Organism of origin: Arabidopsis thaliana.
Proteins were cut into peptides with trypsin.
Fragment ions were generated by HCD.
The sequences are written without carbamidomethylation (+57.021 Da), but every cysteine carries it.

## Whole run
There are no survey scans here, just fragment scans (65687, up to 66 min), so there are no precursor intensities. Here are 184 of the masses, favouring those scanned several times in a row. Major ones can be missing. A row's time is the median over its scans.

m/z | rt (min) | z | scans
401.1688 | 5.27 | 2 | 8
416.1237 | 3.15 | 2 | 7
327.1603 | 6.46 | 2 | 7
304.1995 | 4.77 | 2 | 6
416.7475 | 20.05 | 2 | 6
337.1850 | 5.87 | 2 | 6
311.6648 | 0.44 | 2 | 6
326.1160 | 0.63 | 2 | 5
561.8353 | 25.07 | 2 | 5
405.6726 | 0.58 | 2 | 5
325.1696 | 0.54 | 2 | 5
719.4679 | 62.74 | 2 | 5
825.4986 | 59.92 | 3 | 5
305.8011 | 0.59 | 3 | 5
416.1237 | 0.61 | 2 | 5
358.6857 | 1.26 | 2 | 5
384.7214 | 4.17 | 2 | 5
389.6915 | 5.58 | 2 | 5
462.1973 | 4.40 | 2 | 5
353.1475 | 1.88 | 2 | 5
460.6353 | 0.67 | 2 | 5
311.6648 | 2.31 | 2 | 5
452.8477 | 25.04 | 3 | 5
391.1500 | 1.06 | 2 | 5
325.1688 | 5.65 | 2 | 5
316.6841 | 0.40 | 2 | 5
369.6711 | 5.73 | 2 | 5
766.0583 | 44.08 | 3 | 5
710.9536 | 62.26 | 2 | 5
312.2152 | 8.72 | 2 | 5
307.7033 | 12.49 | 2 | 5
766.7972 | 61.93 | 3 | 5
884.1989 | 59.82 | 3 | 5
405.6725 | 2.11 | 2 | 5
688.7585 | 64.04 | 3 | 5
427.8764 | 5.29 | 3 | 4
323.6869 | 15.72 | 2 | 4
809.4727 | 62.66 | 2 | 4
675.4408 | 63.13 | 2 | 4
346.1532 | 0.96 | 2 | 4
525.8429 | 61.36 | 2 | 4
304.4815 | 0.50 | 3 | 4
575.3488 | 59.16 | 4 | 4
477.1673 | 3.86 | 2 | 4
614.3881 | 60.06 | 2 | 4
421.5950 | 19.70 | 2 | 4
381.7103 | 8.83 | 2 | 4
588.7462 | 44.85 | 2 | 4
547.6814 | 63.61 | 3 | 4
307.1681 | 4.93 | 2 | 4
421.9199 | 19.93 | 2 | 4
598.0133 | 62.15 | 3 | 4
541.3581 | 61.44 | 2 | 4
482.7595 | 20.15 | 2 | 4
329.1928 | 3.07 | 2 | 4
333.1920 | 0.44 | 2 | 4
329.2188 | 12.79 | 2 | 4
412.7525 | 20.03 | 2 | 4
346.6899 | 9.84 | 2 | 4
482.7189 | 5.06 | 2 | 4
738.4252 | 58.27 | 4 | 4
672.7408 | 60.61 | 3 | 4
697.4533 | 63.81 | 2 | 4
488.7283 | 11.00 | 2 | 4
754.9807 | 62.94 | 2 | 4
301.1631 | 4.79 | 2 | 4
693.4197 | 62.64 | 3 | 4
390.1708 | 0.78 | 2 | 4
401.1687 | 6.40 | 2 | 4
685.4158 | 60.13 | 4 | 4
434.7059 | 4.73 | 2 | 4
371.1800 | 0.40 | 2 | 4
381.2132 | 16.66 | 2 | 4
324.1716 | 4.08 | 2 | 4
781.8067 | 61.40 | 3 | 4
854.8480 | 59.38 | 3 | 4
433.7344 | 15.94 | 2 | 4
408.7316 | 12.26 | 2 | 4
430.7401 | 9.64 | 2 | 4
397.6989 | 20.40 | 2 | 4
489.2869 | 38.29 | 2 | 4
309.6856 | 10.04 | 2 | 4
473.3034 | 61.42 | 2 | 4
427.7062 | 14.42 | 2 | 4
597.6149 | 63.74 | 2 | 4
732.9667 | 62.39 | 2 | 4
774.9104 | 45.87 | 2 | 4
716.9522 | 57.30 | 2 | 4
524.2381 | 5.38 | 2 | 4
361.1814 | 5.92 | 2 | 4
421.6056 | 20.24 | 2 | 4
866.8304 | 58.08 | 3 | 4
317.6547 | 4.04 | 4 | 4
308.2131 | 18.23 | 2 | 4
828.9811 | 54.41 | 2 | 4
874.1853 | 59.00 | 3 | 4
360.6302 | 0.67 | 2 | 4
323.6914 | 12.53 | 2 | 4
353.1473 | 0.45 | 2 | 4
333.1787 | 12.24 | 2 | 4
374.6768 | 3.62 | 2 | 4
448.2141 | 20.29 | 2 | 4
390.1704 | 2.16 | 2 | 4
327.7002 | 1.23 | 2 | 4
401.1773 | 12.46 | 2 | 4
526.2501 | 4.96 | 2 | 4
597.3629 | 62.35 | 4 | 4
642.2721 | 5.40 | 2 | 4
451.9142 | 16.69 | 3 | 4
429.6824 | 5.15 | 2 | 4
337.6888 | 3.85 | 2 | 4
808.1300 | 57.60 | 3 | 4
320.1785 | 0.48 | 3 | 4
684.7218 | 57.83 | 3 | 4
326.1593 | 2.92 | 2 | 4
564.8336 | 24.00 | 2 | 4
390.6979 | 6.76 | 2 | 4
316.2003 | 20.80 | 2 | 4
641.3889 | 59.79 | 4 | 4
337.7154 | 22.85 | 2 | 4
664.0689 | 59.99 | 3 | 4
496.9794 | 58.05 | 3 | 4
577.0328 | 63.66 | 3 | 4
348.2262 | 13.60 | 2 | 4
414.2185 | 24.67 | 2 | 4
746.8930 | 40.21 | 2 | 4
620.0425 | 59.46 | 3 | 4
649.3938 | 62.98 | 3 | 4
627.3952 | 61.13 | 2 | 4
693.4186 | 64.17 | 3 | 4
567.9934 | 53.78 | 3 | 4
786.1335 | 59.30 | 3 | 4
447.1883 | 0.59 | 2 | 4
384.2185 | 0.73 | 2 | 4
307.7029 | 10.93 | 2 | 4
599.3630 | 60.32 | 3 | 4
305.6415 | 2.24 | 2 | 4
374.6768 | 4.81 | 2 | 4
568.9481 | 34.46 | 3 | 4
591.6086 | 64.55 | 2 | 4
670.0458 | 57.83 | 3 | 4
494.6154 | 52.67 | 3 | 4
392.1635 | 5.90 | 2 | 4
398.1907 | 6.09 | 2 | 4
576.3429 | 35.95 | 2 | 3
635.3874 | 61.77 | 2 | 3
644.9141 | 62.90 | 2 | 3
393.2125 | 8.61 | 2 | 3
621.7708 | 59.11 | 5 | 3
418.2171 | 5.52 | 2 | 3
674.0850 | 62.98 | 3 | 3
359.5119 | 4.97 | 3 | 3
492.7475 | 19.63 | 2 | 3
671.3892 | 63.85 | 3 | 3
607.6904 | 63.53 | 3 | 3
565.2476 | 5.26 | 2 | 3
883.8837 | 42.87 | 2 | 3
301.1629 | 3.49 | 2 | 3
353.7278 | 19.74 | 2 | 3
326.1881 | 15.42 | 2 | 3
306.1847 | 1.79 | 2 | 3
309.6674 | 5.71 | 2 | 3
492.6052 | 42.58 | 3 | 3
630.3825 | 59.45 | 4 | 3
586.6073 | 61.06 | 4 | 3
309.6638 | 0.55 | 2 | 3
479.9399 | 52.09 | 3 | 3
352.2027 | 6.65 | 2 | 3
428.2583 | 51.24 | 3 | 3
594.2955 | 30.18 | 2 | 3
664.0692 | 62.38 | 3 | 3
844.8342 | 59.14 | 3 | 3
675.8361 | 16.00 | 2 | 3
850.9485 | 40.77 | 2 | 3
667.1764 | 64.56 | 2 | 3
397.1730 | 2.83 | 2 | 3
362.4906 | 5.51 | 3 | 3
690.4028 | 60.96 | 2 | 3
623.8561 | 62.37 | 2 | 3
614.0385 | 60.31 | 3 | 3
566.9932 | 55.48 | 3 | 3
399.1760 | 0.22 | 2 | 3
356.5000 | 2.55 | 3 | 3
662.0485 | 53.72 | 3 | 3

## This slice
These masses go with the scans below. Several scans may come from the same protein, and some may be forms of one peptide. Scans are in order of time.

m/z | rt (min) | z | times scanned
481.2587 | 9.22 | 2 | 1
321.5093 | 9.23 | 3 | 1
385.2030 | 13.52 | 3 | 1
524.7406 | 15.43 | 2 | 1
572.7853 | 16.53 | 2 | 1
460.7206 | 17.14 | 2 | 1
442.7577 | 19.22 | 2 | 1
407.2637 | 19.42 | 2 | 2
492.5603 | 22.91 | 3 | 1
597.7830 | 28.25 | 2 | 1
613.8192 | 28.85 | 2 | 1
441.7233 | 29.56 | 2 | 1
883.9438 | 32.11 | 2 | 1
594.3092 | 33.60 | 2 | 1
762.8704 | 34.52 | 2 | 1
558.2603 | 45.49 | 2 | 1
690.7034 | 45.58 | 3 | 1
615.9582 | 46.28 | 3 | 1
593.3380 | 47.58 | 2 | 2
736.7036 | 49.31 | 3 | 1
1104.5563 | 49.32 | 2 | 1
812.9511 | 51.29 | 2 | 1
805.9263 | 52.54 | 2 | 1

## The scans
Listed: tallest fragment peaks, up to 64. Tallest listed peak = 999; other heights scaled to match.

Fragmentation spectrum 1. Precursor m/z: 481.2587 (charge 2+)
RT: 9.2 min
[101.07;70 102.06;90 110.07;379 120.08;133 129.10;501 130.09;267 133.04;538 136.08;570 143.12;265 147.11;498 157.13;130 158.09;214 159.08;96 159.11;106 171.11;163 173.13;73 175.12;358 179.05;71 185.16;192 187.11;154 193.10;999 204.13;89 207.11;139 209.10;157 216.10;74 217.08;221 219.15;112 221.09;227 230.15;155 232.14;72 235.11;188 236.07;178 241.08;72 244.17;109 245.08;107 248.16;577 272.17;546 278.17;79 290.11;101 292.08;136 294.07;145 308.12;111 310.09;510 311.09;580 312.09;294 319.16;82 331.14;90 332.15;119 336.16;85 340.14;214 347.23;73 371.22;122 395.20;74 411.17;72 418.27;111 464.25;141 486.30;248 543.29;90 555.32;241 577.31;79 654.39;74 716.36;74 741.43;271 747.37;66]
Peak identities: 147.11 (y1 +K), 347.23 (y3 +TV), 418.27 (y4 +A), 555.32 (y5 +H), 278.17 (y5++), 654.39 (y6 +V), 741.43 (y7 +S), 371.22 (y7++), 221.09 (b2 +GY), 308.12 (b3 +S), 129.10 (y1-H2O), 130.09 (y1-NH3), 290.11 (b3-H2O), 193.10 (a2), 395.20 (int. SVHA), 110.07 (imm. H), 136.08 (imm. Y)
Sequence: GYSVHATVK
How sure: 90%
Other candidates: GYSVHAVTK - 5%
Two adjacent residues could be the other way round.
Protein: NAD-dependent epimerase/dehydratase domain-containing protein (At5g58490, A0A178UP34)

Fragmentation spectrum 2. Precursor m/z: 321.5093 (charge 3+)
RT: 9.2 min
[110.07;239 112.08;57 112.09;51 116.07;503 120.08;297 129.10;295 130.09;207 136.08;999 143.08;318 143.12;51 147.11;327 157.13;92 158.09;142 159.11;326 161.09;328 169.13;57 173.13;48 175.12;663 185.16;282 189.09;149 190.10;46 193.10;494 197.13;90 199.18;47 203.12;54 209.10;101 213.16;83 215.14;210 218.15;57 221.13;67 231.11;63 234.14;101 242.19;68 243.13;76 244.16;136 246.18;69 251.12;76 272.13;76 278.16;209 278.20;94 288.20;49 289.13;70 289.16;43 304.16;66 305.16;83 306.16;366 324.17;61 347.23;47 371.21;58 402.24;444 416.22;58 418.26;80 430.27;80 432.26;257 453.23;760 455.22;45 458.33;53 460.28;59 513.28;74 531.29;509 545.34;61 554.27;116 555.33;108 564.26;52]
Peak identities: 147.11 (y1 +K), 246.18 (y2 +V), 347.23 (y3 +T), 418.26 (y4 +A), 555.33 (y5 +H), 278.16 (y5++), 371.21 (y7++ +SV), 129.10 (y1-H2O), 130.09 (y1-NH3), 193.10 (a2), 324.17 (int. SVH), 110.07 (imm. H), 136.08 (imm. Y)
Sequence: GYSVHATVK via the M+1 peak
How sure: 90%
Protein: NAD-dependent epimerase/dehydratase domain-containing protein (At5g58490, A0A178UP34)

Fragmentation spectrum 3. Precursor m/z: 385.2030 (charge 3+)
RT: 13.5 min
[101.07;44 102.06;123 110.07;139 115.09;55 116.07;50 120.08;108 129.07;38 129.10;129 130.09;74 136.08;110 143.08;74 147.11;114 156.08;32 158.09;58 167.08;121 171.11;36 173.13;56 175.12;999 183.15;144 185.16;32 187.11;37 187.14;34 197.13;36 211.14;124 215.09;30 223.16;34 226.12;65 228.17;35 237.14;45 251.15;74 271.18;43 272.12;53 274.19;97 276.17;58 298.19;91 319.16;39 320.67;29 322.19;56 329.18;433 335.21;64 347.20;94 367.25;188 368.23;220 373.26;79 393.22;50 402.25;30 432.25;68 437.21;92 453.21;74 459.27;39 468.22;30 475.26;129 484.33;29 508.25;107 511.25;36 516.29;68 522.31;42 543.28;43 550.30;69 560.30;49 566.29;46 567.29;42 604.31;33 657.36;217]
Peak identities: 175.12 (y1 +R), 276.17 (y2 +T), 347.20 (y3 +A), 475.26 (y5 +GA), 604.31 (y6 +E), 251.15 (b2 +HL), 437.21 (b4 +EG), 550.30 (b5 +L), 158.09 (y1-NH3), 223.16 (a2), 102.06 (imm. E), 110.07 (imm. H)
Sequence: HLEGLEGAATR
How sure: 99%
Protein: NAD-dependent epimerase/dehydratase domain-containing protein (At5g58490, A0A178UP34)

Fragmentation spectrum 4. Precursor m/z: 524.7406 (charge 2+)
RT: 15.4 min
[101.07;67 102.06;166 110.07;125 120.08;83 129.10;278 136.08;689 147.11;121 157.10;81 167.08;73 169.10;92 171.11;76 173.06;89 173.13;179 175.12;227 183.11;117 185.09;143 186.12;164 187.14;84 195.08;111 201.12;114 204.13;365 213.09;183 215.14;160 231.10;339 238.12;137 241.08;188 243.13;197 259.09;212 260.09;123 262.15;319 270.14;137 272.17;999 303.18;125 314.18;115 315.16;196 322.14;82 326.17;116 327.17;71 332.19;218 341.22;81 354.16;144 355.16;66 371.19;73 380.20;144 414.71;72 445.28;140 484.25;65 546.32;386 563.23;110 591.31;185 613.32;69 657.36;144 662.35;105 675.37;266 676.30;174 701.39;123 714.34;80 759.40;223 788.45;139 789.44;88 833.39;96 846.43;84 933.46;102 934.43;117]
Peak identities: 147.11 (y1 +K), 204.13 (y2 +G), 563.23 (y5 +DDE), 676.30 (y6 +L), 933.46 (y9 +GSI), 173.06 (b2 +DG), 260.09 (b3 +S), 129.10 (y1-H2O), 186.12 (y2-H2O), 315.16 (y3-H2O), 355.16 (b4-H2O), 102.06 (imm. E)
Sequence: DGSILDDEGK
How sure: 90%
Protein: Probable fructokinase-5 (At4g10260, O82616)
Likely co-fragmented peptide: EELETLQGK (2+, m/z 523.77): 259.09 (b2), 332.19 (y3), 445.28 (y4), 546.32 (y5), 675.37 (y6), 788.45 (y7)

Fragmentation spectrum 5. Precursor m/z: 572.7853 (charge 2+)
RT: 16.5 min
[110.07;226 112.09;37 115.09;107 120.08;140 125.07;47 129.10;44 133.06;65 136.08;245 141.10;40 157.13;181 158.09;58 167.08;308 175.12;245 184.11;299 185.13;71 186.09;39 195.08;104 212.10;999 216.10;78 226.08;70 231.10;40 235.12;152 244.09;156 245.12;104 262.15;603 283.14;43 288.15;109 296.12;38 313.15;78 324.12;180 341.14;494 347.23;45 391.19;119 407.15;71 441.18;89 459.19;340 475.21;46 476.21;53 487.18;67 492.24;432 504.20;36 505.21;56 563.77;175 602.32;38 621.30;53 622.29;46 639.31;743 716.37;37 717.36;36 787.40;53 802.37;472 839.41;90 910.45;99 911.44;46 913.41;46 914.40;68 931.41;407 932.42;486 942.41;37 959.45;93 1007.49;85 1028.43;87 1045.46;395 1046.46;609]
Peak identities: 175.12 (y1 +R), 910.45 (y8), 1007.49 (y9 +P), 235.12 (b2 +HP), 839.41 (b8), 158.09 (y1-NH3), 288.15 (b3-H2O), 563.77 (prec-H2O++), 110.07 (imm. H), 112.09 (imm. R-NH3), 136.08 (imm. Y)
Sequence: HPAGIYEAMR
How sure: 55%
Protein: Heterodimeric geranylgeranyl pyrophosphate synthase small subunit, chloroplastic (GGR, Q39108), if the peptide is right

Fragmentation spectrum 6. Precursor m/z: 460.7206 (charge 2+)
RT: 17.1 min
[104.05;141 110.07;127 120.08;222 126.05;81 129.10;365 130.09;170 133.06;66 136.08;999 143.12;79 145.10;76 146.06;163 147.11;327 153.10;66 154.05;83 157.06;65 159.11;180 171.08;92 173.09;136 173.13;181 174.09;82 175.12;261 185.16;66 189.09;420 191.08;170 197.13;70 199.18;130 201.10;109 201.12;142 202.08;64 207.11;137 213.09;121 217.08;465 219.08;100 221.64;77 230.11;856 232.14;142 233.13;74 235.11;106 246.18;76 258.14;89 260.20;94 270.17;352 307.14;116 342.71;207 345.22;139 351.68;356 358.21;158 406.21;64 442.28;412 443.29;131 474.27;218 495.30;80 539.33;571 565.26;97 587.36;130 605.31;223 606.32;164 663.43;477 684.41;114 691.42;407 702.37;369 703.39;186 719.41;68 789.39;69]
Peak identities: 175.12 (y1 +R), 345.22 (y3 +VA), 474.27 (y4 +E), 605.31 (y5 +M), 351.68 (y6++ +P), 789.39 (y7 +S), 219.08 (b2 +MS), 191.08 (a2), 104.05 (imm. M)
Sequence: MSPMEVAR
How sure: 99%
Protein: [Pyruvate dehydrogenase (acetyl-transferring)] kinase, mitochondrial (PDK, Q9SBJ1)

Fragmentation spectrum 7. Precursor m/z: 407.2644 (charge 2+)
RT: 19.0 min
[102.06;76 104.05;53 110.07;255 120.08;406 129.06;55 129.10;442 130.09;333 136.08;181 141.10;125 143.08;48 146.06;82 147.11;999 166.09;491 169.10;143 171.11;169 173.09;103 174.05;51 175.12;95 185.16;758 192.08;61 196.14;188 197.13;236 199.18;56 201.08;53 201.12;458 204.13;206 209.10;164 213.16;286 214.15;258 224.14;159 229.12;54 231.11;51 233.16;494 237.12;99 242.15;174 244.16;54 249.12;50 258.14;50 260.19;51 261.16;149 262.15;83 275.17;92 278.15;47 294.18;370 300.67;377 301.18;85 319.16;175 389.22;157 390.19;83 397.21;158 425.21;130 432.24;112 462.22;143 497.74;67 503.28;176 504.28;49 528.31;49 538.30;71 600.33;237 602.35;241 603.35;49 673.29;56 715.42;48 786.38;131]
Peak identities: none made
Sequence: no reliable match

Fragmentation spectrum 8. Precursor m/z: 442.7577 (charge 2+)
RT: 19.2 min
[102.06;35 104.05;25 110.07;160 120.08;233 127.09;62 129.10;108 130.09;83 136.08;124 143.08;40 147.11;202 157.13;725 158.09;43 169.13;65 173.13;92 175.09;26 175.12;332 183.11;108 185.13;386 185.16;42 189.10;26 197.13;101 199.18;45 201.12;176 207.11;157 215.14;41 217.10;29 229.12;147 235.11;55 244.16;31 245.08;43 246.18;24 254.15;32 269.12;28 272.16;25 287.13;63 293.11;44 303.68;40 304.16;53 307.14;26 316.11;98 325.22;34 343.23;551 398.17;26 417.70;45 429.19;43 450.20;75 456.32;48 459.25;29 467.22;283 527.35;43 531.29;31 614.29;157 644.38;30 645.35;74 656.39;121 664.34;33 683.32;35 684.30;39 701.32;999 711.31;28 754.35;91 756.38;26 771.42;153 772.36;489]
Peak identities: 147.11 (y1 +K), 246.18 (y2 +V), 343.23 (y3 +P), 456.32 (y4 +I), 527.35 (y5 +A), 656.39 (y6 +E), 771.42 (y7 +D), 229.12 (b2 +LD), 429.19 (b4 +EA), 129.10 (y1-H2O), 130.09 (y1-NH3), 325.22 (y3-H2O), 201.12 (a2), 316.11 (int. DEA), 102.06 (imm. E)
Sequence: LDEAIPVK
How sure: 99%
Protein: Heterodimeric geranylgeranyl pyrophosphate synthase small subunit, chloroplastic (GGR, Q39108)

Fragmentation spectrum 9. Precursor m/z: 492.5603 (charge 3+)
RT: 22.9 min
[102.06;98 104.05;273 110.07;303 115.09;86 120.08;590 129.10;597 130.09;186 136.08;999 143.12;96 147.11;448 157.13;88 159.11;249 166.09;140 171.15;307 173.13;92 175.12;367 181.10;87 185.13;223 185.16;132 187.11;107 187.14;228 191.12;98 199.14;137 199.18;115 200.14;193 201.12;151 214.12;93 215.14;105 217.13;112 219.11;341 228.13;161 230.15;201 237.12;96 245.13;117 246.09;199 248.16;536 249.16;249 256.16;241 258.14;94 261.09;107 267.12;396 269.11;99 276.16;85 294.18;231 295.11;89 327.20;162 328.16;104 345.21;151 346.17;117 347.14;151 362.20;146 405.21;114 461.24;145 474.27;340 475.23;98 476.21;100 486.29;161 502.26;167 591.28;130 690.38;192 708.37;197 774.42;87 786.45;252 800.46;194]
Peak identities: 175.12 (y1 +R), 405.21 (y3 +TE), 502.26 (y4 +P), 774.42 (y7 +GSK), 461.24 (y8++ +F), 591.28 (y10++ +ME), 295.11 (b2 +YM), 267.12 (a2), 327.20 (int. KPT), 102.06 (imm. E), 104.05 (imm. M), 120.08 (imm. F), 136.08 (imm. Y)
Sequence: YMMEFGSKPTER
How sure: 99%
Protein: [Pyruvate dehydrogenase (acetyl-transferring)] kinase, mitochondrial (PDK, Q9SBJ1)

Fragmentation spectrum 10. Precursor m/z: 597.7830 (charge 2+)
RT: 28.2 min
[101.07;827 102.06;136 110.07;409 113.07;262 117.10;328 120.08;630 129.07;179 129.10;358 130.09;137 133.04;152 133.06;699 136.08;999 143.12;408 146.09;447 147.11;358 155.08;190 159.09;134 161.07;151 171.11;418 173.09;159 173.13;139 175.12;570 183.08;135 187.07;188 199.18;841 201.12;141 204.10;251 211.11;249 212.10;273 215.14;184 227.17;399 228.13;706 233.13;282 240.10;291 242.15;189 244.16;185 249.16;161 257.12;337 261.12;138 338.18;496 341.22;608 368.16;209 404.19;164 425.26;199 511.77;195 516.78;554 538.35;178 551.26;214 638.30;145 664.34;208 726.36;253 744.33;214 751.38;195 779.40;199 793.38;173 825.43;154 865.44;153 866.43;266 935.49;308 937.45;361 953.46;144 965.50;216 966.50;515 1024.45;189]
Peak identities: 175.12 (y1 +R), 404.19 (y4 +GGD), 551.26 (y5 +F), 664.34 (y6 +L), 793.38 (y7 +E), 1024.45 (y9 +AC), 171.11 (b2 +VA), 242.15 (b3 +A), 143.12 (a2), 102.06 (imm. E), 120.08 (imm. F), 133.04 (imm. C(cam))
Sequence: VAACELFGGDR
How sure: 95%
Protein: Heterodimeric geranylgeranyl pyrophosphate synthase small subunit, chloroplastic (GGR, Q39108)

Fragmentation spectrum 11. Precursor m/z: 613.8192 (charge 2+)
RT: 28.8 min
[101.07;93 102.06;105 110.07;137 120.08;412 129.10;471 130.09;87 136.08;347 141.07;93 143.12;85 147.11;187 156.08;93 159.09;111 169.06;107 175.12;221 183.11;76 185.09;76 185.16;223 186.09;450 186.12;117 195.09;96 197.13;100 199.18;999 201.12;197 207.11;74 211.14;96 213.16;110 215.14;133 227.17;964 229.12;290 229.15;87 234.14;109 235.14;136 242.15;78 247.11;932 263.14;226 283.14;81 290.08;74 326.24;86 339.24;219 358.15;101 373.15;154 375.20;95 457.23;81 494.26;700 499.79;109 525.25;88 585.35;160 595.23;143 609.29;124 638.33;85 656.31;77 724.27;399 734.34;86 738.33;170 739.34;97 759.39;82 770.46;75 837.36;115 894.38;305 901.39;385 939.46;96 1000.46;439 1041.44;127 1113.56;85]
Peak identities: 147.11 (y1 +K), 234.14 (y2 +S), 494.26 (y4 +PY), 609.29 (y5 +D), 738.33 (y6 +E), 901.39 (y7 +Y), 1000.46 (y8 +V), 227.17 (b2 +IL), 326.24 (b3 +V), 129.10 (y1-H2O), 130.09 (y1-NH3), 199.18 (a2), 102.06 (imm. E), 136.08 (imm. Y)
Sequence: ILVYEDPYSK
How sure: 99%
Protein: NAD-dependent epimerase/dehydratase domain-containing protein (At5g58490, A0A178UP34)

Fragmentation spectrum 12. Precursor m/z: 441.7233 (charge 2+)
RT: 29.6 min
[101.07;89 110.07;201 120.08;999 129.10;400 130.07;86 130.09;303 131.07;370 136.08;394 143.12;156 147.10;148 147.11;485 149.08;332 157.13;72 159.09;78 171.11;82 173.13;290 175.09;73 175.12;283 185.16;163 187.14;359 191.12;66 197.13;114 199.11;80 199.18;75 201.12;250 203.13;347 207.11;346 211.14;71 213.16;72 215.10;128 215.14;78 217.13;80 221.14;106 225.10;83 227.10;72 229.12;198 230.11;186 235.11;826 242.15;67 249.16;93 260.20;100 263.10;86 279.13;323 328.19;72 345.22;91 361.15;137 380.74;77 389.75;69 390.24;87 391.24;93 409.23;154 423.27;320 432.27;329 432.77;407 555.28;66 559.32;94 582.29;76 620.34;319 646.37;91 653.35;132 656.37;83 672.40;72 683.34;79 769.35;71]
Peak identities: none made
Sequence: unknown

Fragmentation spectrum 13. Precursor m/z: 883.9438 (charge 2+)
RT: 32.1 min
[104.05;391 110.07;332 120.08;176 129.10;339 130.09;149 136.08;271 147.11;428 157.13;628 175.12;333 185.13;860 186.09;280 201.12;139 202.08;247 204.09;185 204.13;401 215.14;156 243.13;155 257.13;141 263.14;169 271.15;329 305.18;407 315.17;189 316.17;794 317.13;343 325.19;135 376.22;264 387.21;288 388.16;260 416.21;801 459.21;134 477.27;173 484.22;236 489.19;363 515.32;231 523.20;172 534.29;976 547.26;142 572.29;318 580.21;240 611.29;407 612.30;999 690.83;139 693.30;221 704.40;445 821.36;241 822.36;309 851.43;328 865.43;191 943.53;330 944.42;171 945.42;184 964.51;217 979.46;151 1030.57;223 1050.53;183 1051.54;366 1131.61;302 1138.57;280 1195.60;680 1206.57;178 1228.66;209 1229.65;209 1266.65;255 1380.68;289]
Peak identities: 147.11 (y1 +K), 204.13 (y2 +G), 305.18 (y3 +T), 376.22 (y4 +A), 477.27 (y5 +T), 534.29 (y6 +G), 704.40 (y8 +GI), 851.43 (y9 +M(+15.99)), 964.51 (y10 +L), 1051.54 (y11 +S), 1138.57 (y12 +S), 1195.60 (y13 +G), 1266.65 (y14 +A), 1380.68 (y15 +N), 185.13 (b2 +AI), 316.17 (b3 +M), 387.21 (b4 +A), 572.29 (b6 +NA), 129.10 (y1-H2O), 130.09 (y1-NH3), 484.22 (b5-NH3), 611.29 (b7-H2O), 157.13 (a2), 186.09 (int. AN), 201.12 (int. SL), 257.13 (int. ANA), 317.13 (int. MAN), 388.16 (int. MANA), 104.05 (imm. M)
Sequence: AIMANAGSSLM(+15.99)GIGTATGK
How sure: 99%
Protein: Cell division protein FtsZ homolog 2-1, chloroplastic (FTSZ2-1, O82533) (or a close relative)

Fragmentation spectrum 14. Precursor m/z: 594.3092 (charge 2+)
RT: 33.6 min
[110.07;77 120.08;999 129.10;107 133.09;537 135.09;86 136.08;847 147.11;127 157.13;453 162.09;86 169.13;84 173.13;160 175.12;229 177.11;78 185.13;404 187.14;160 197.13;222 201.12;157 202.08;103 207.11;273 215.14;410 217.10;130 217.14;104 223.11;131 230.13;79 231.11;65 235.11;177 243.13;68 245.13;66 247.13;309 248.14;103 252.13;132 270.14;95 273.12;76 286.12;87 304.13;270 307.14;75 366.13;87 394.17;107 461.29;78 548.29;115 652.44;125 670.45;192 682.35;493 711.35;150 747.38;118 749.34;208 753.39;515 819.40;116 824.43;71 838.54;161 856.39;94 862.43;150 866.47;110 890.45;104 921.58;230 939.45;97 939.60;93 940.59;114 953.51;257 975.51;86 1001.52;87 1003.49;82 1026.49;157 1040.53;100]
Peak identities: 175.12 (y1 +R), 682.35 (y6), 753.39 (y7 +A), 866.47 (y8 +L), 953.51 (y9 +S), 1040.53 (y10 +S), 235.11 (b2 +FS), 217.10 (b2-H2O), 304.13 (b3-H2O), 207.11 (a2), 120.08 (imm. F), 136.08 (imm. Y)
Sequence: FSSLASSLGYR
How sure: 99%
Protein: Phytanoyl-CoA dioxygenase (PAHX, Q9ZVF6)

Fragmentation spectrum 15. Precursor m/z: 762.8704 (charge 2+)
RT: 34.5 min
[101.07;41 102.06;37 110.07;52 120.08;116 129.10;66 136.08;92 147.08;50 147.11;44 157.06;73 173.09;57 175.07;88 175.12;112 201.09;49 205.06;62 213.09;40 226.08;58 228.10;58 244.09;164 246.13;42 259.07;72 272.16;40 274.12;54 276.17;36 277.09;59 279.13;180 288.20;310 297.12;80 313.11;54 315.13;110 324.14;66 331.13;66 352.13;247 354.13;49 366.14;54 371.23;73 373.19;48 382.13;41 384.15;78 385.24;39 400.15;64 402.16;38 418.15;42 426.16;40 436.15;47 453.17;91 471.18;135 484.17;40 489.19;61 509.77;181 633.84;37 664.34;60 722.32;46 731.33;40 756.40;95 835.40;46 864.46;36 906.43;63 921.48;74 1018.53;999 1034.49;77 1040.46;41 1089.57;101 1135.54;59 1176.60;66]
Peak identities: 175.12 (y1 +R), 288.20 (y2 +L), 664.34 (y5 +NFD), 864.46 (y7 +SL), 921.48 (y8 +G), 1018.53 (y9 +P), 509.77 (y9++), 1089.57 (y10 +A), 1176.60 (y11 +S), 175.07 (b2 +SS), 157.06 (b2-H2O), 244.09 (b3-H2O), 331.13 (b4-H2O), 418.15 (b5-H2O), 489.19 (b6-H2O), 147.08 (a2), 120.08 (imm. F)
Sequence: SSSSSAPGSLNFDLR
How sure: 99%
Protein: Heterodimeric geranylgeranyl pyrophosphate synthase small subunit, chloroplastic (GGR, Q39108)

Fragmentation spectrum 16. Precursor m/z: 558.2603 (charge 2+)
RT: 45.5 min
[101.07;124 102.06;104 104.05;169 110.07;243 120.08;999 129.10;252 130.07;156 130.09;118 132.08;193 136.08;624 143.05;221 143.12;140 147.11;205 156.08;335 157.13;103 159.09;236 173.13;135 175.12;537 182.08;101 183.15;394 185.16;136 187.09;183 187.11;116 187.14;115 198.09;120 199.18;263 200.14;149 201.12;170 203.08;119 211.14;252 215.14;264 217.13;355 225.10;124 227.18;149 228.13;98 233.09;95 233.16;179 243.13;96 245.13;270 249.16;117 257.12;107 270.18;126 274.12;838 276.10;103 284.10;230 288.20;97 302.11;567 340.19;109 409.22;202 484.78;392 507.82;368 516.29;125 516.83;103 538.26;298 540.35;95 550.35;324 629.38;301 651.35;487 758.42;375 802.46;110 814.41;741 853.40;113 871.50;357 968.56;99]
Peak identities: 175.12 (y1 +R), 409.22 (y3 +SF), 538.26 (y4 +E), 651.35 (y5 +L), 814.41 (y6 +Y), 302.11 (b2 +DW), 284.10 (b2-H2O), 274.12 (a2), 102.06 (imm. E), 120.08 (imm. F), 136.08 (imm. Y), 159.09 (imm. W)
Sequence: DWYLESFR
How sure: 99%
Protein: [Pyruvate dehydrogenase (acetyl-transferring)] kinase, mitochondrial (PDK, Q9SBJ1)

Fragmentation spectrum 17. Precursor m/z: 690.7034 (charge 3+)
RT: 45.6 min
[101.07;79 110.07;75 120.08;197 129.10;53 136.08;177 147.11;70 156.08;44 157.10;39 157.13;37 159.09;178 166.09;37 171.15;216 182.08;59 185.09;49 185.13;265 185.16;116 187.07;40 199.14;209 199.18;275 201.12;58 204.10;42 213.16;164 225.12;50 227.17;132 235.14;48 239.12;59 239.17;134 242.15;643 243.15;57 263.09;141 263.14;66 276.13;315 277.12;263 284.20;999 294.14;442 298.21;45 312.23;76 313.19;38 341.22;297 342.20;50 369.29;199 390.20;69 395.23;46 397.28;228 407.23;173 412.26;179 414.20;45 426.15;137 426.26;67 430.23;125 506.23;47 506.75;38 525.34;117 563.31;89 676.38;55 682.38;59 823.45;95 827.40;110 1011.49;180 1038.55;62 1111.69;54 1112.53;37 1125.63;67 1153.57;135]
Peak identities: 147.11 (y1 +K), 430.23 (y4 +PAD), 827.40 (y7 +PNW), 414.20 (y7++), 1011.49 (y9 +PS), 1112.53 (y10 +T), 199.14 (b2 +VV), 298.21 (b3 +V), 129.10 (y1-H2O), 171.15 (a2), 159.09 (imm. W)
Sequence: VVVTSSISAITPSPNWPADK via the M+1 peak
How sure: 90%
Protein: NAD-dependent epimerase/dehydratase domain-containing protein (At5g58490, A0A178UP34)

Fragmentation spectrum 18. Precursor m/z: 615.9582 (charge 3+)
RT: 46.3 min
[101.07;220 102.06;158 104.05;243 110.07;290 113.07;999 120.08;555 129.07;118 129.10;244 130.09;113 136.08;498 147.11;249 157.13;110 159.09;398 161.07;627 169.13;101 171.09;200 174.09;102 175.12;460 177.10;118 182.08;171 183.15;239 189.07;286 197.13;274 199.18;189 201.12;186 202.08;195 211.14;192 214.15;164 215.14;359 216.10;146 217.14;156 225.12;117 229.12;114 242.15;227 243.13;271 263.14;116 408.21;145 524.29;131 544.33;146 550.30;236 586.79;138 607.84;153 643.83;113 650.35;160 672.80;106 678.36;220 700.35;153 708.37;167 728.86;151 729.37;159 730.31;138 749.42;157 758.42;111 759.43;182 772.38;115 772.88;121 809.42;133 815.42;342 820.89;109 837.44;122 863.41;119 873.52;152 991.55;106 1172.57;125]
Peak identities: 175.12 (y1 +R), 550.30 (y4 +FLD), 678.36 (y5 +Q), 815.42 (y6 +H), 408.21 (y6++), 1172.57 (y9 +DEI), 586.79 (y9++), 700.35 (y11++ +NL), 728.86 (y12++ +G), 772.38 (y13++ +S), 189.07 (b2 +GM), 820.89 (y14-NH3++), 161.07 (a2), 101.07 (imm. Q), 102.06 (imm. E), 104.05 (imm. M), 110.07 (imm. H), 120.08 (imm. F), 772.88 (y13++ 13C)
Sequence: GMNSGNLDEIHQFLDR
How sure: 99%
Protein: [Pyruvate dehydrogenase (acetyl-transferring)] kinase, mitochondrial (PDK, Q9SBJ1)

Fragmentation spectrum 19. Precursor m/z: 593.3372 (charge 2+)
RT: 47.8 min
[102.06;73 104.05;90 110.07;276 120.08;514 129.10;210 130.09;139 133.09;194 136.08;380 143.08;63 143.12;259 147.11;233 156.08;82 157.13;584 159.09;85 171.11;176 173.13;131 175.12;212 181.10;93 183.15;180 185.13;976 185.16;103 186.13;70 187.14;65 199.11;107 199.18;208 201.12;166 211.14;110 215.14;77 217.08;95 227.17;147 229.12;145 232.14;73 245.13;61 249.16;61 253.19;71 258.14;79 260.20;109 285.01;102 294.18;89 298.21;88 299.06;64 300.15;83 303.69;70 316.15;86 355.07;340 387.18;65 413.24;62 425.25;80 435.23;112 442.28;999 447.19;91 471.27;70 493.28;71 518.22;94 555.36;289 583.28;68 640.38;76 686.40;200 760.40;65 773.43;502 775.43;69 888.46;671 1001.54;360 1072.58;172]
Peak identities: 175.12 (y1 +R), 232.14 (y2 +G), 442.28 (y4 +PI), 555.36 (y5 +I), 686.40 (y6 +M), 773.43 (y7 +S), 888.46 (y8 +D), 1001.54 (y9 +I), 1072.58 (y10 +A), 185.13 (b2 +IA), 298.21 (b3 +I), 413.24 (b4 +D), 425.25 (y4-NH3), 157.13 (a2), 143.12 (int. IG-CO), 171.11 (int. IG), 183.15 (int. IP-CO), 201.12 (int. ID-CO), 211.14 (int. IP), 229.12 (int. ID), 300.15 (int. AID), 316.15 (int. IDS), 447.19 (int. IDSM), 104.05 (imm. M), 186.13 (b2 13C)
Sequence: IAIDSMIPIGR
How sure: 99%
Protein: ATP synthase subunit alpha, chloroplastic (atpA, P56757)

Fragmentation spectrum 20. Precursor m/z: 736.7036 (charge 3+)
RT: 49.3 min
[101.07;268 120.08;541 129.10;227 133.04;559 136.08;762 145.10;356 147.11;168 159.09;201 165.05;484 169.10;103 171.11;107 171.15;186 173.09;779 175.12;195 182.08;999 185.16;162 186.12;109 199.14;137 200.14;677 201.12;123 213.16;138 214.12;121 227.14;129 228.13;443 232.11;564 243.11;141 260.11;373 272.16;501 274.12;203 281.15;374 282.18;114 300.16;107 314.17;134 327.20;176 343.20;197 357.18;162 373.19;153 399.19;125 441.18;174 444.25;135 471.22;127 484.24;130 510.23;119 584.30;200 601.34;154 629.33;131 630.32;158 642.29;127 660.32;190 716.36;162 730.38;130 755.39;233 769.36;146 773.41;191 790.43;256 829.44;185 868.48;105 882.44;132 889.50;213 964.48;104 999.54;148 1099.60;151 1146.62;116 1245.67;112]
Peak identities: 182.08 (y1 +Y), 281.15 (y2 +V), 441.18 (y3 +C), 173.09 (b2 +TA), 272.16 (b3 +V), 343.20 (b4 +A), 444.25 (b5 +T), 660.32 (b7 +DT), 773.41 (b8 +I), 755.39 (b8-H2O), 868.48 (b9-H2O), 145.10 (a2), 327.20 (int. NVI), 373.19 (int. VIC), 101.07 (imm. Q), 133.04 (imm. C(cam)), 136.08 (imm. Y)
Sequence: TAVATDTILNQQGQNVICVY
How sure: 90%
Protein: ATP synthase subunit alpha, chloroplastic (atpA, P56757)

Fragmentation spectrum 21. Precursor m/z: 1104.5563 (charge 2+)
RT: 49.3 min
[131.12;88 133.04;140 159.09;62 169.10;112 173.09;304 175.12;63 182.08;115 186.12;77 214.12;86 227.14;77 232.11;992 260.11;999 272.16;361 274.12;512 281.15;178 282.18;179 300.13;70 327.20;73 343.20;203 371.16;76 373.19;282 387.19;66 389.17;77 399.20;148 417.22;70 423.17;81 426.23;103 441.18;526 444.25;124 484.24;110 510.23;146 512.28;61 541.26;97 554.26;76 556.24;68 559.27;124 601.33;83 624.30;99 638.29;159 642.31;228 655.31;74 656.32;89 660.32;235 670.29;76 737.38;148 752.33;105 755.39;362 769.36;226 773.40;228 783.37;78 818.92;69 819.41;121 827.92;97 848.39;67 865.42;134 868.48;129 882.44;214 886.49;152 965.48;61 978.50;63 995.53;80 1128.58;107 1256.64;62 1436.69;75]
Same neutral mass as scan 20, at another charge and at about the same time. The peaks in common include scan 20's b3, b4, b5, b7, b8, y1, y2 and y3.
Peak identities: 182.08 (y1 +Y), 281.15 (y2 +V), 441.18 (y3 +C), 554.26 (y4 +I), 173.09 (b2 +TA), 272.16 (b3 +V), 343.20 (b4 +A), 444.25 (b5 +T), 559.27 (b6 +D), 660.32 (b7 +T), 773.40 (b8 +I), 886.49 (b9 +L), 1128.58 (b11 +NQ), 1256.64 (b12 +Q), 423.17 (y3-H2O), 426.23 (b5-H2O), 541.26 (b6-H2O), 642.31 (b7-H2O), 755.39 (b8-H2O), 868.48 (b9-H2O), 300.13 (int. GQN), 327.20 (int. NVI), 373.19 (int. VIC), 387.19 (int. VATD), 389.17 (int. ATDT), 399.20 (int. GQNV), 133.04 (imm. C(cam))
Sequence: TAVATDTILNQQGQNVICVY
How sure: 99%
Protein: ATP synthase subunit alpha, chloroplastic (atpA, P56757)

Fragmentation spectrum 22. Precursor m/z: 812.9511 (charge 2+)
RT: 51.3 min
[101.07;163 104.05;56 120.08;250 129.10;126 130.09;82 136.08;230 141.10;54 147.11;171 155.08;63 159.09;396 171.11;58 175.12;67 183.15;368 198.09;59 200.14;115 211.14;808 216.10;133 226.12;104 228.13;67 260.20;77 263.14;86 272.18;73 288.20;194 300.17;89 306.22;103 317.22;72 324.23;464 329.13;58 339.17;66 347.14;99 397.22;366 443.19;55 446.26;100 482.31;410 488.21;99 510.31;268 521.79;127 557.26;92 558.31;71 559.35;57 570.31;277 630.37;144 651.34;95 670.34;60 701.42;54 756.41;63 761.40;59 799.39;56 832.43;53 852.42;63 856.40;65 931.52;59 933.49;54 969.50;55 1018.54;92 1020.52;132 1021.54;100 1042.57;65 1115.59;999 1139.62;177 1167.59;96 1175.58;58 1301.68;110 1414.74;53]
Peak identities: 147.11 (y1 +K), 260.20 (y2 +I), 317.22 (y3 +G), 446.26 (y4 +E), 559.35 (y5 +I), 701.42 (y7 +AA), 931.52 (y9 +TE), 1018.54 (y10 +S), 1115.59 (y11 +P), 558.31 (y11++), 1301.68 (y12 +W), 651.34 (y12++), 1414.74 (y13 +L), 756.41 (y14++ +P), 211.14 (b2 +LP), 324.23 (b3 +L), 510.31 (b4 +W), 129.10 (y1-H2O), 130.09 (y1-NH3), 306.22 (b3-H2O), 183.15 (a2), 482.31 (a4), 171.11 (int. GI), 272.18 (int. LW-CO), 300.17 (int. LW), 397.22 (int. PLW), 557.26 (int. PSTEAA), 159.09 (imm. W)
Sequence: LPLWPSTEAAIEGIK
How sure: 99%
Protein: Probable fructokinase-5 (At4g10260, O82616)

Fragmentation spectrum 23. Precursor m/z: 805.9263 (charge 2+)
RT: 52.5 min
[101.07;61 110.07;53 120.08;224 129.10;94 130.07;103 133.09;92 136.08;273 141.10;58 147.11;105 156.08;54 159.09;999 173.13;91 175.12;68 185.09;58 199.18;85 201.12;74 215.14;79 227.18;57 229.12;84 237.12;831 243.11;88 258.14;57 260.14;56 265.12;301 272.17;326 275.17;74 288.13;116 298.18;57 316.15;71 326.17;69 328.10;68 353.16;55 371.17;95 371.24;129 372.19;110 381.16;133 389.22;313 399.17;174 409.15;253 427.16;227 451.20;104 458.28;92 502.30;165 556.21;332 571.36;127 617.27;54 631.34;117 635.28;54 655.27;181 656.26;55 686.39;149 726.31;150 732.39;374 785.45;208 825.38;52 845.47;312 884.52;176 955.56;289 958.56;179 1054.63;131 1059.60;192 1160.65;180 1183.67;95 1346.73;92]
Peak identities: 147.11 (y1 +K), 275.17 (y2 +Q), 389.22 (y3 +N), 502.30 (y4 +I), 631.34 (y5 +E), 732.39 (y6 +T), 845.47 (y7 +I), 958.56 (y8 +L), 1059.60 (y9 +T), 1160.65 (y10 +T), 1346.73 (y11 +W), 265.12 (b2 +TY), 451.20 (b3 +W), 129.10 (y1-H2O), 258.14 (y2-NH3), 372.19 (y3-NH3), 635.28 (b5-H2O), 237.12 (a2), 199.18 (int. LI-CO), 215.14 (int. TL), 227.18 (int. LI), 243.11 (int. NQ), 260.14 (int. WT-CO), 288.13 (int. WT), 101.07 (imm. Q), 136.08 (imm. Y), 159.09 (imm. W)
Sequence: TYWTTLITEINQK
How sure: 99%
Protein: Heterodimeric geranylgeranyl pyrophosphate synthase small subunit, chloroplastic (GGR, Q39108)

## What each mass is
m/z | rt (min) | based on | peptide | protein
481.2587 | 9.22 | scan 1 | GYSVHATVK | NAD-dependent epimerase/dehydratase domain-containing protein (A0A178UP34)
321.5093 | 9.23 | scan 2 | GYSVHATVK via the M+1 peak | NAD-dependent epimerase/dehydratase domain-containing protein (A0A178UP34)
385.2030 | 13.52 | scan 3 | HLEGLEGAATR | NAD-dependent epimerase/dehydratase domain-containing protein (A0A178UP34)
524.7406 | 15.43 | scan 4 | DGSILDDEGK | At4g10260
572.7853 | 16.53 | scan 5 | HPAGIYEAMR (uncertain) | GGR, if the peptide is right
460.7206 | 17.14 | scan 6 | MSPMEVAR | PDK
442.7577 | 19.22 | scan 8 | LDEAIPVK | GGR
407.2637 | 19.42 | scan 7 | not assigned | -
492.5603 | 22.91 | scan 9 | YMMEFGSKPTER | PDK
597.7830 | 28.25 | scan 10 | VAACELFGGDR | GGR
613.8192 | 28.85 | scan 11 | ILVYEDPYSK | NAD-dependent epimerase/dehydratase domain-containing protein (A0A178UP34)
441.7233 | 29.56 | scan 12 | not assigned | -
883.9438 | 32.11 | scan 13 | AIMANAGSSLM(+15.99)GIGTATGK | FTSZ2-1 (or a close relative)
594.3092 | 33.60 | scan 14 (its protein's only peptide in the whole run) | FSSLASSLGYR | PAHX (rests on one peptide)
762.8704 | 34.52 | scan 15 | SSSSSAPGSLNFDLR | GGR
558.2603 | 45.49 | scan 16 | DWYLESFR | PDK
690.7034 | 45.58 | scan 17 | VVVTSSISAITPSPNWPADK via the M+1 peak | NAD-dependent epimerase/dehydratase domain-containing protein (A0A178UP34)
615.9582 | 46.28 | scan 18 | GMNSGNLDEIHQFLDR | PDK
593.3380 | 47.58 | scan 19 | IAIDSMIPIGR | atpA
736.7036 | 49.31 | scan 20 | TAVATDTILNQQGQNVICVY | atpA
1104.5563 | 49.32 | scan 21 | TAVATDTILNQQGQNVICVY | atpA
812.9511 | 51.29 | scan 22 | LPLWPSTEAAIEGIK | At4g10260
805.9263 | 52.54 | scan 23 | TYWTTLITEINQK | GGR

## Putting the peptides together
- Scans 1, 2, 3, 11 and 17: 4 peptides of NAD-dependent epimerase/dehydratase domain-containing protein (At5g58490, A0A178UP34). These scans cover residues 30-38, 48-58, 124-143 and 238-247 of its 324 residues.
- Scans 4 and 22: 2 peptides of Probable fructokinase-5 (At4g10260, O82616). These scans cover residues 172-186 and 275-284 of its 324 residues.
- Scans 6, 9, 16 and 18: 4 peptides of [Pyruvate dehydrogenase (acetyl-transferring)] kinase, mitochondrial (PDK, Q9SBJ1). These scans cover residues 33-44, 86-93, 138-153 and 188-195 of its 366 residues.
- Scans 8, 10, 15 and 23: 4 peptides of Heterodimeric geranylgeranyl pyrophosphate synthase small subunit, chloroplastic (GGR, Q39108). These scans cover residues 34-69 and 96-106 of its 326 residues. Scan 5 may belong here too.
- Scans 19, 20 and 21: 2 peptides of ATP synthase subunit alpha, chloroplastic (atpA, P56757). These scans cover residues 152-162 and 177-196 of its 507 residues.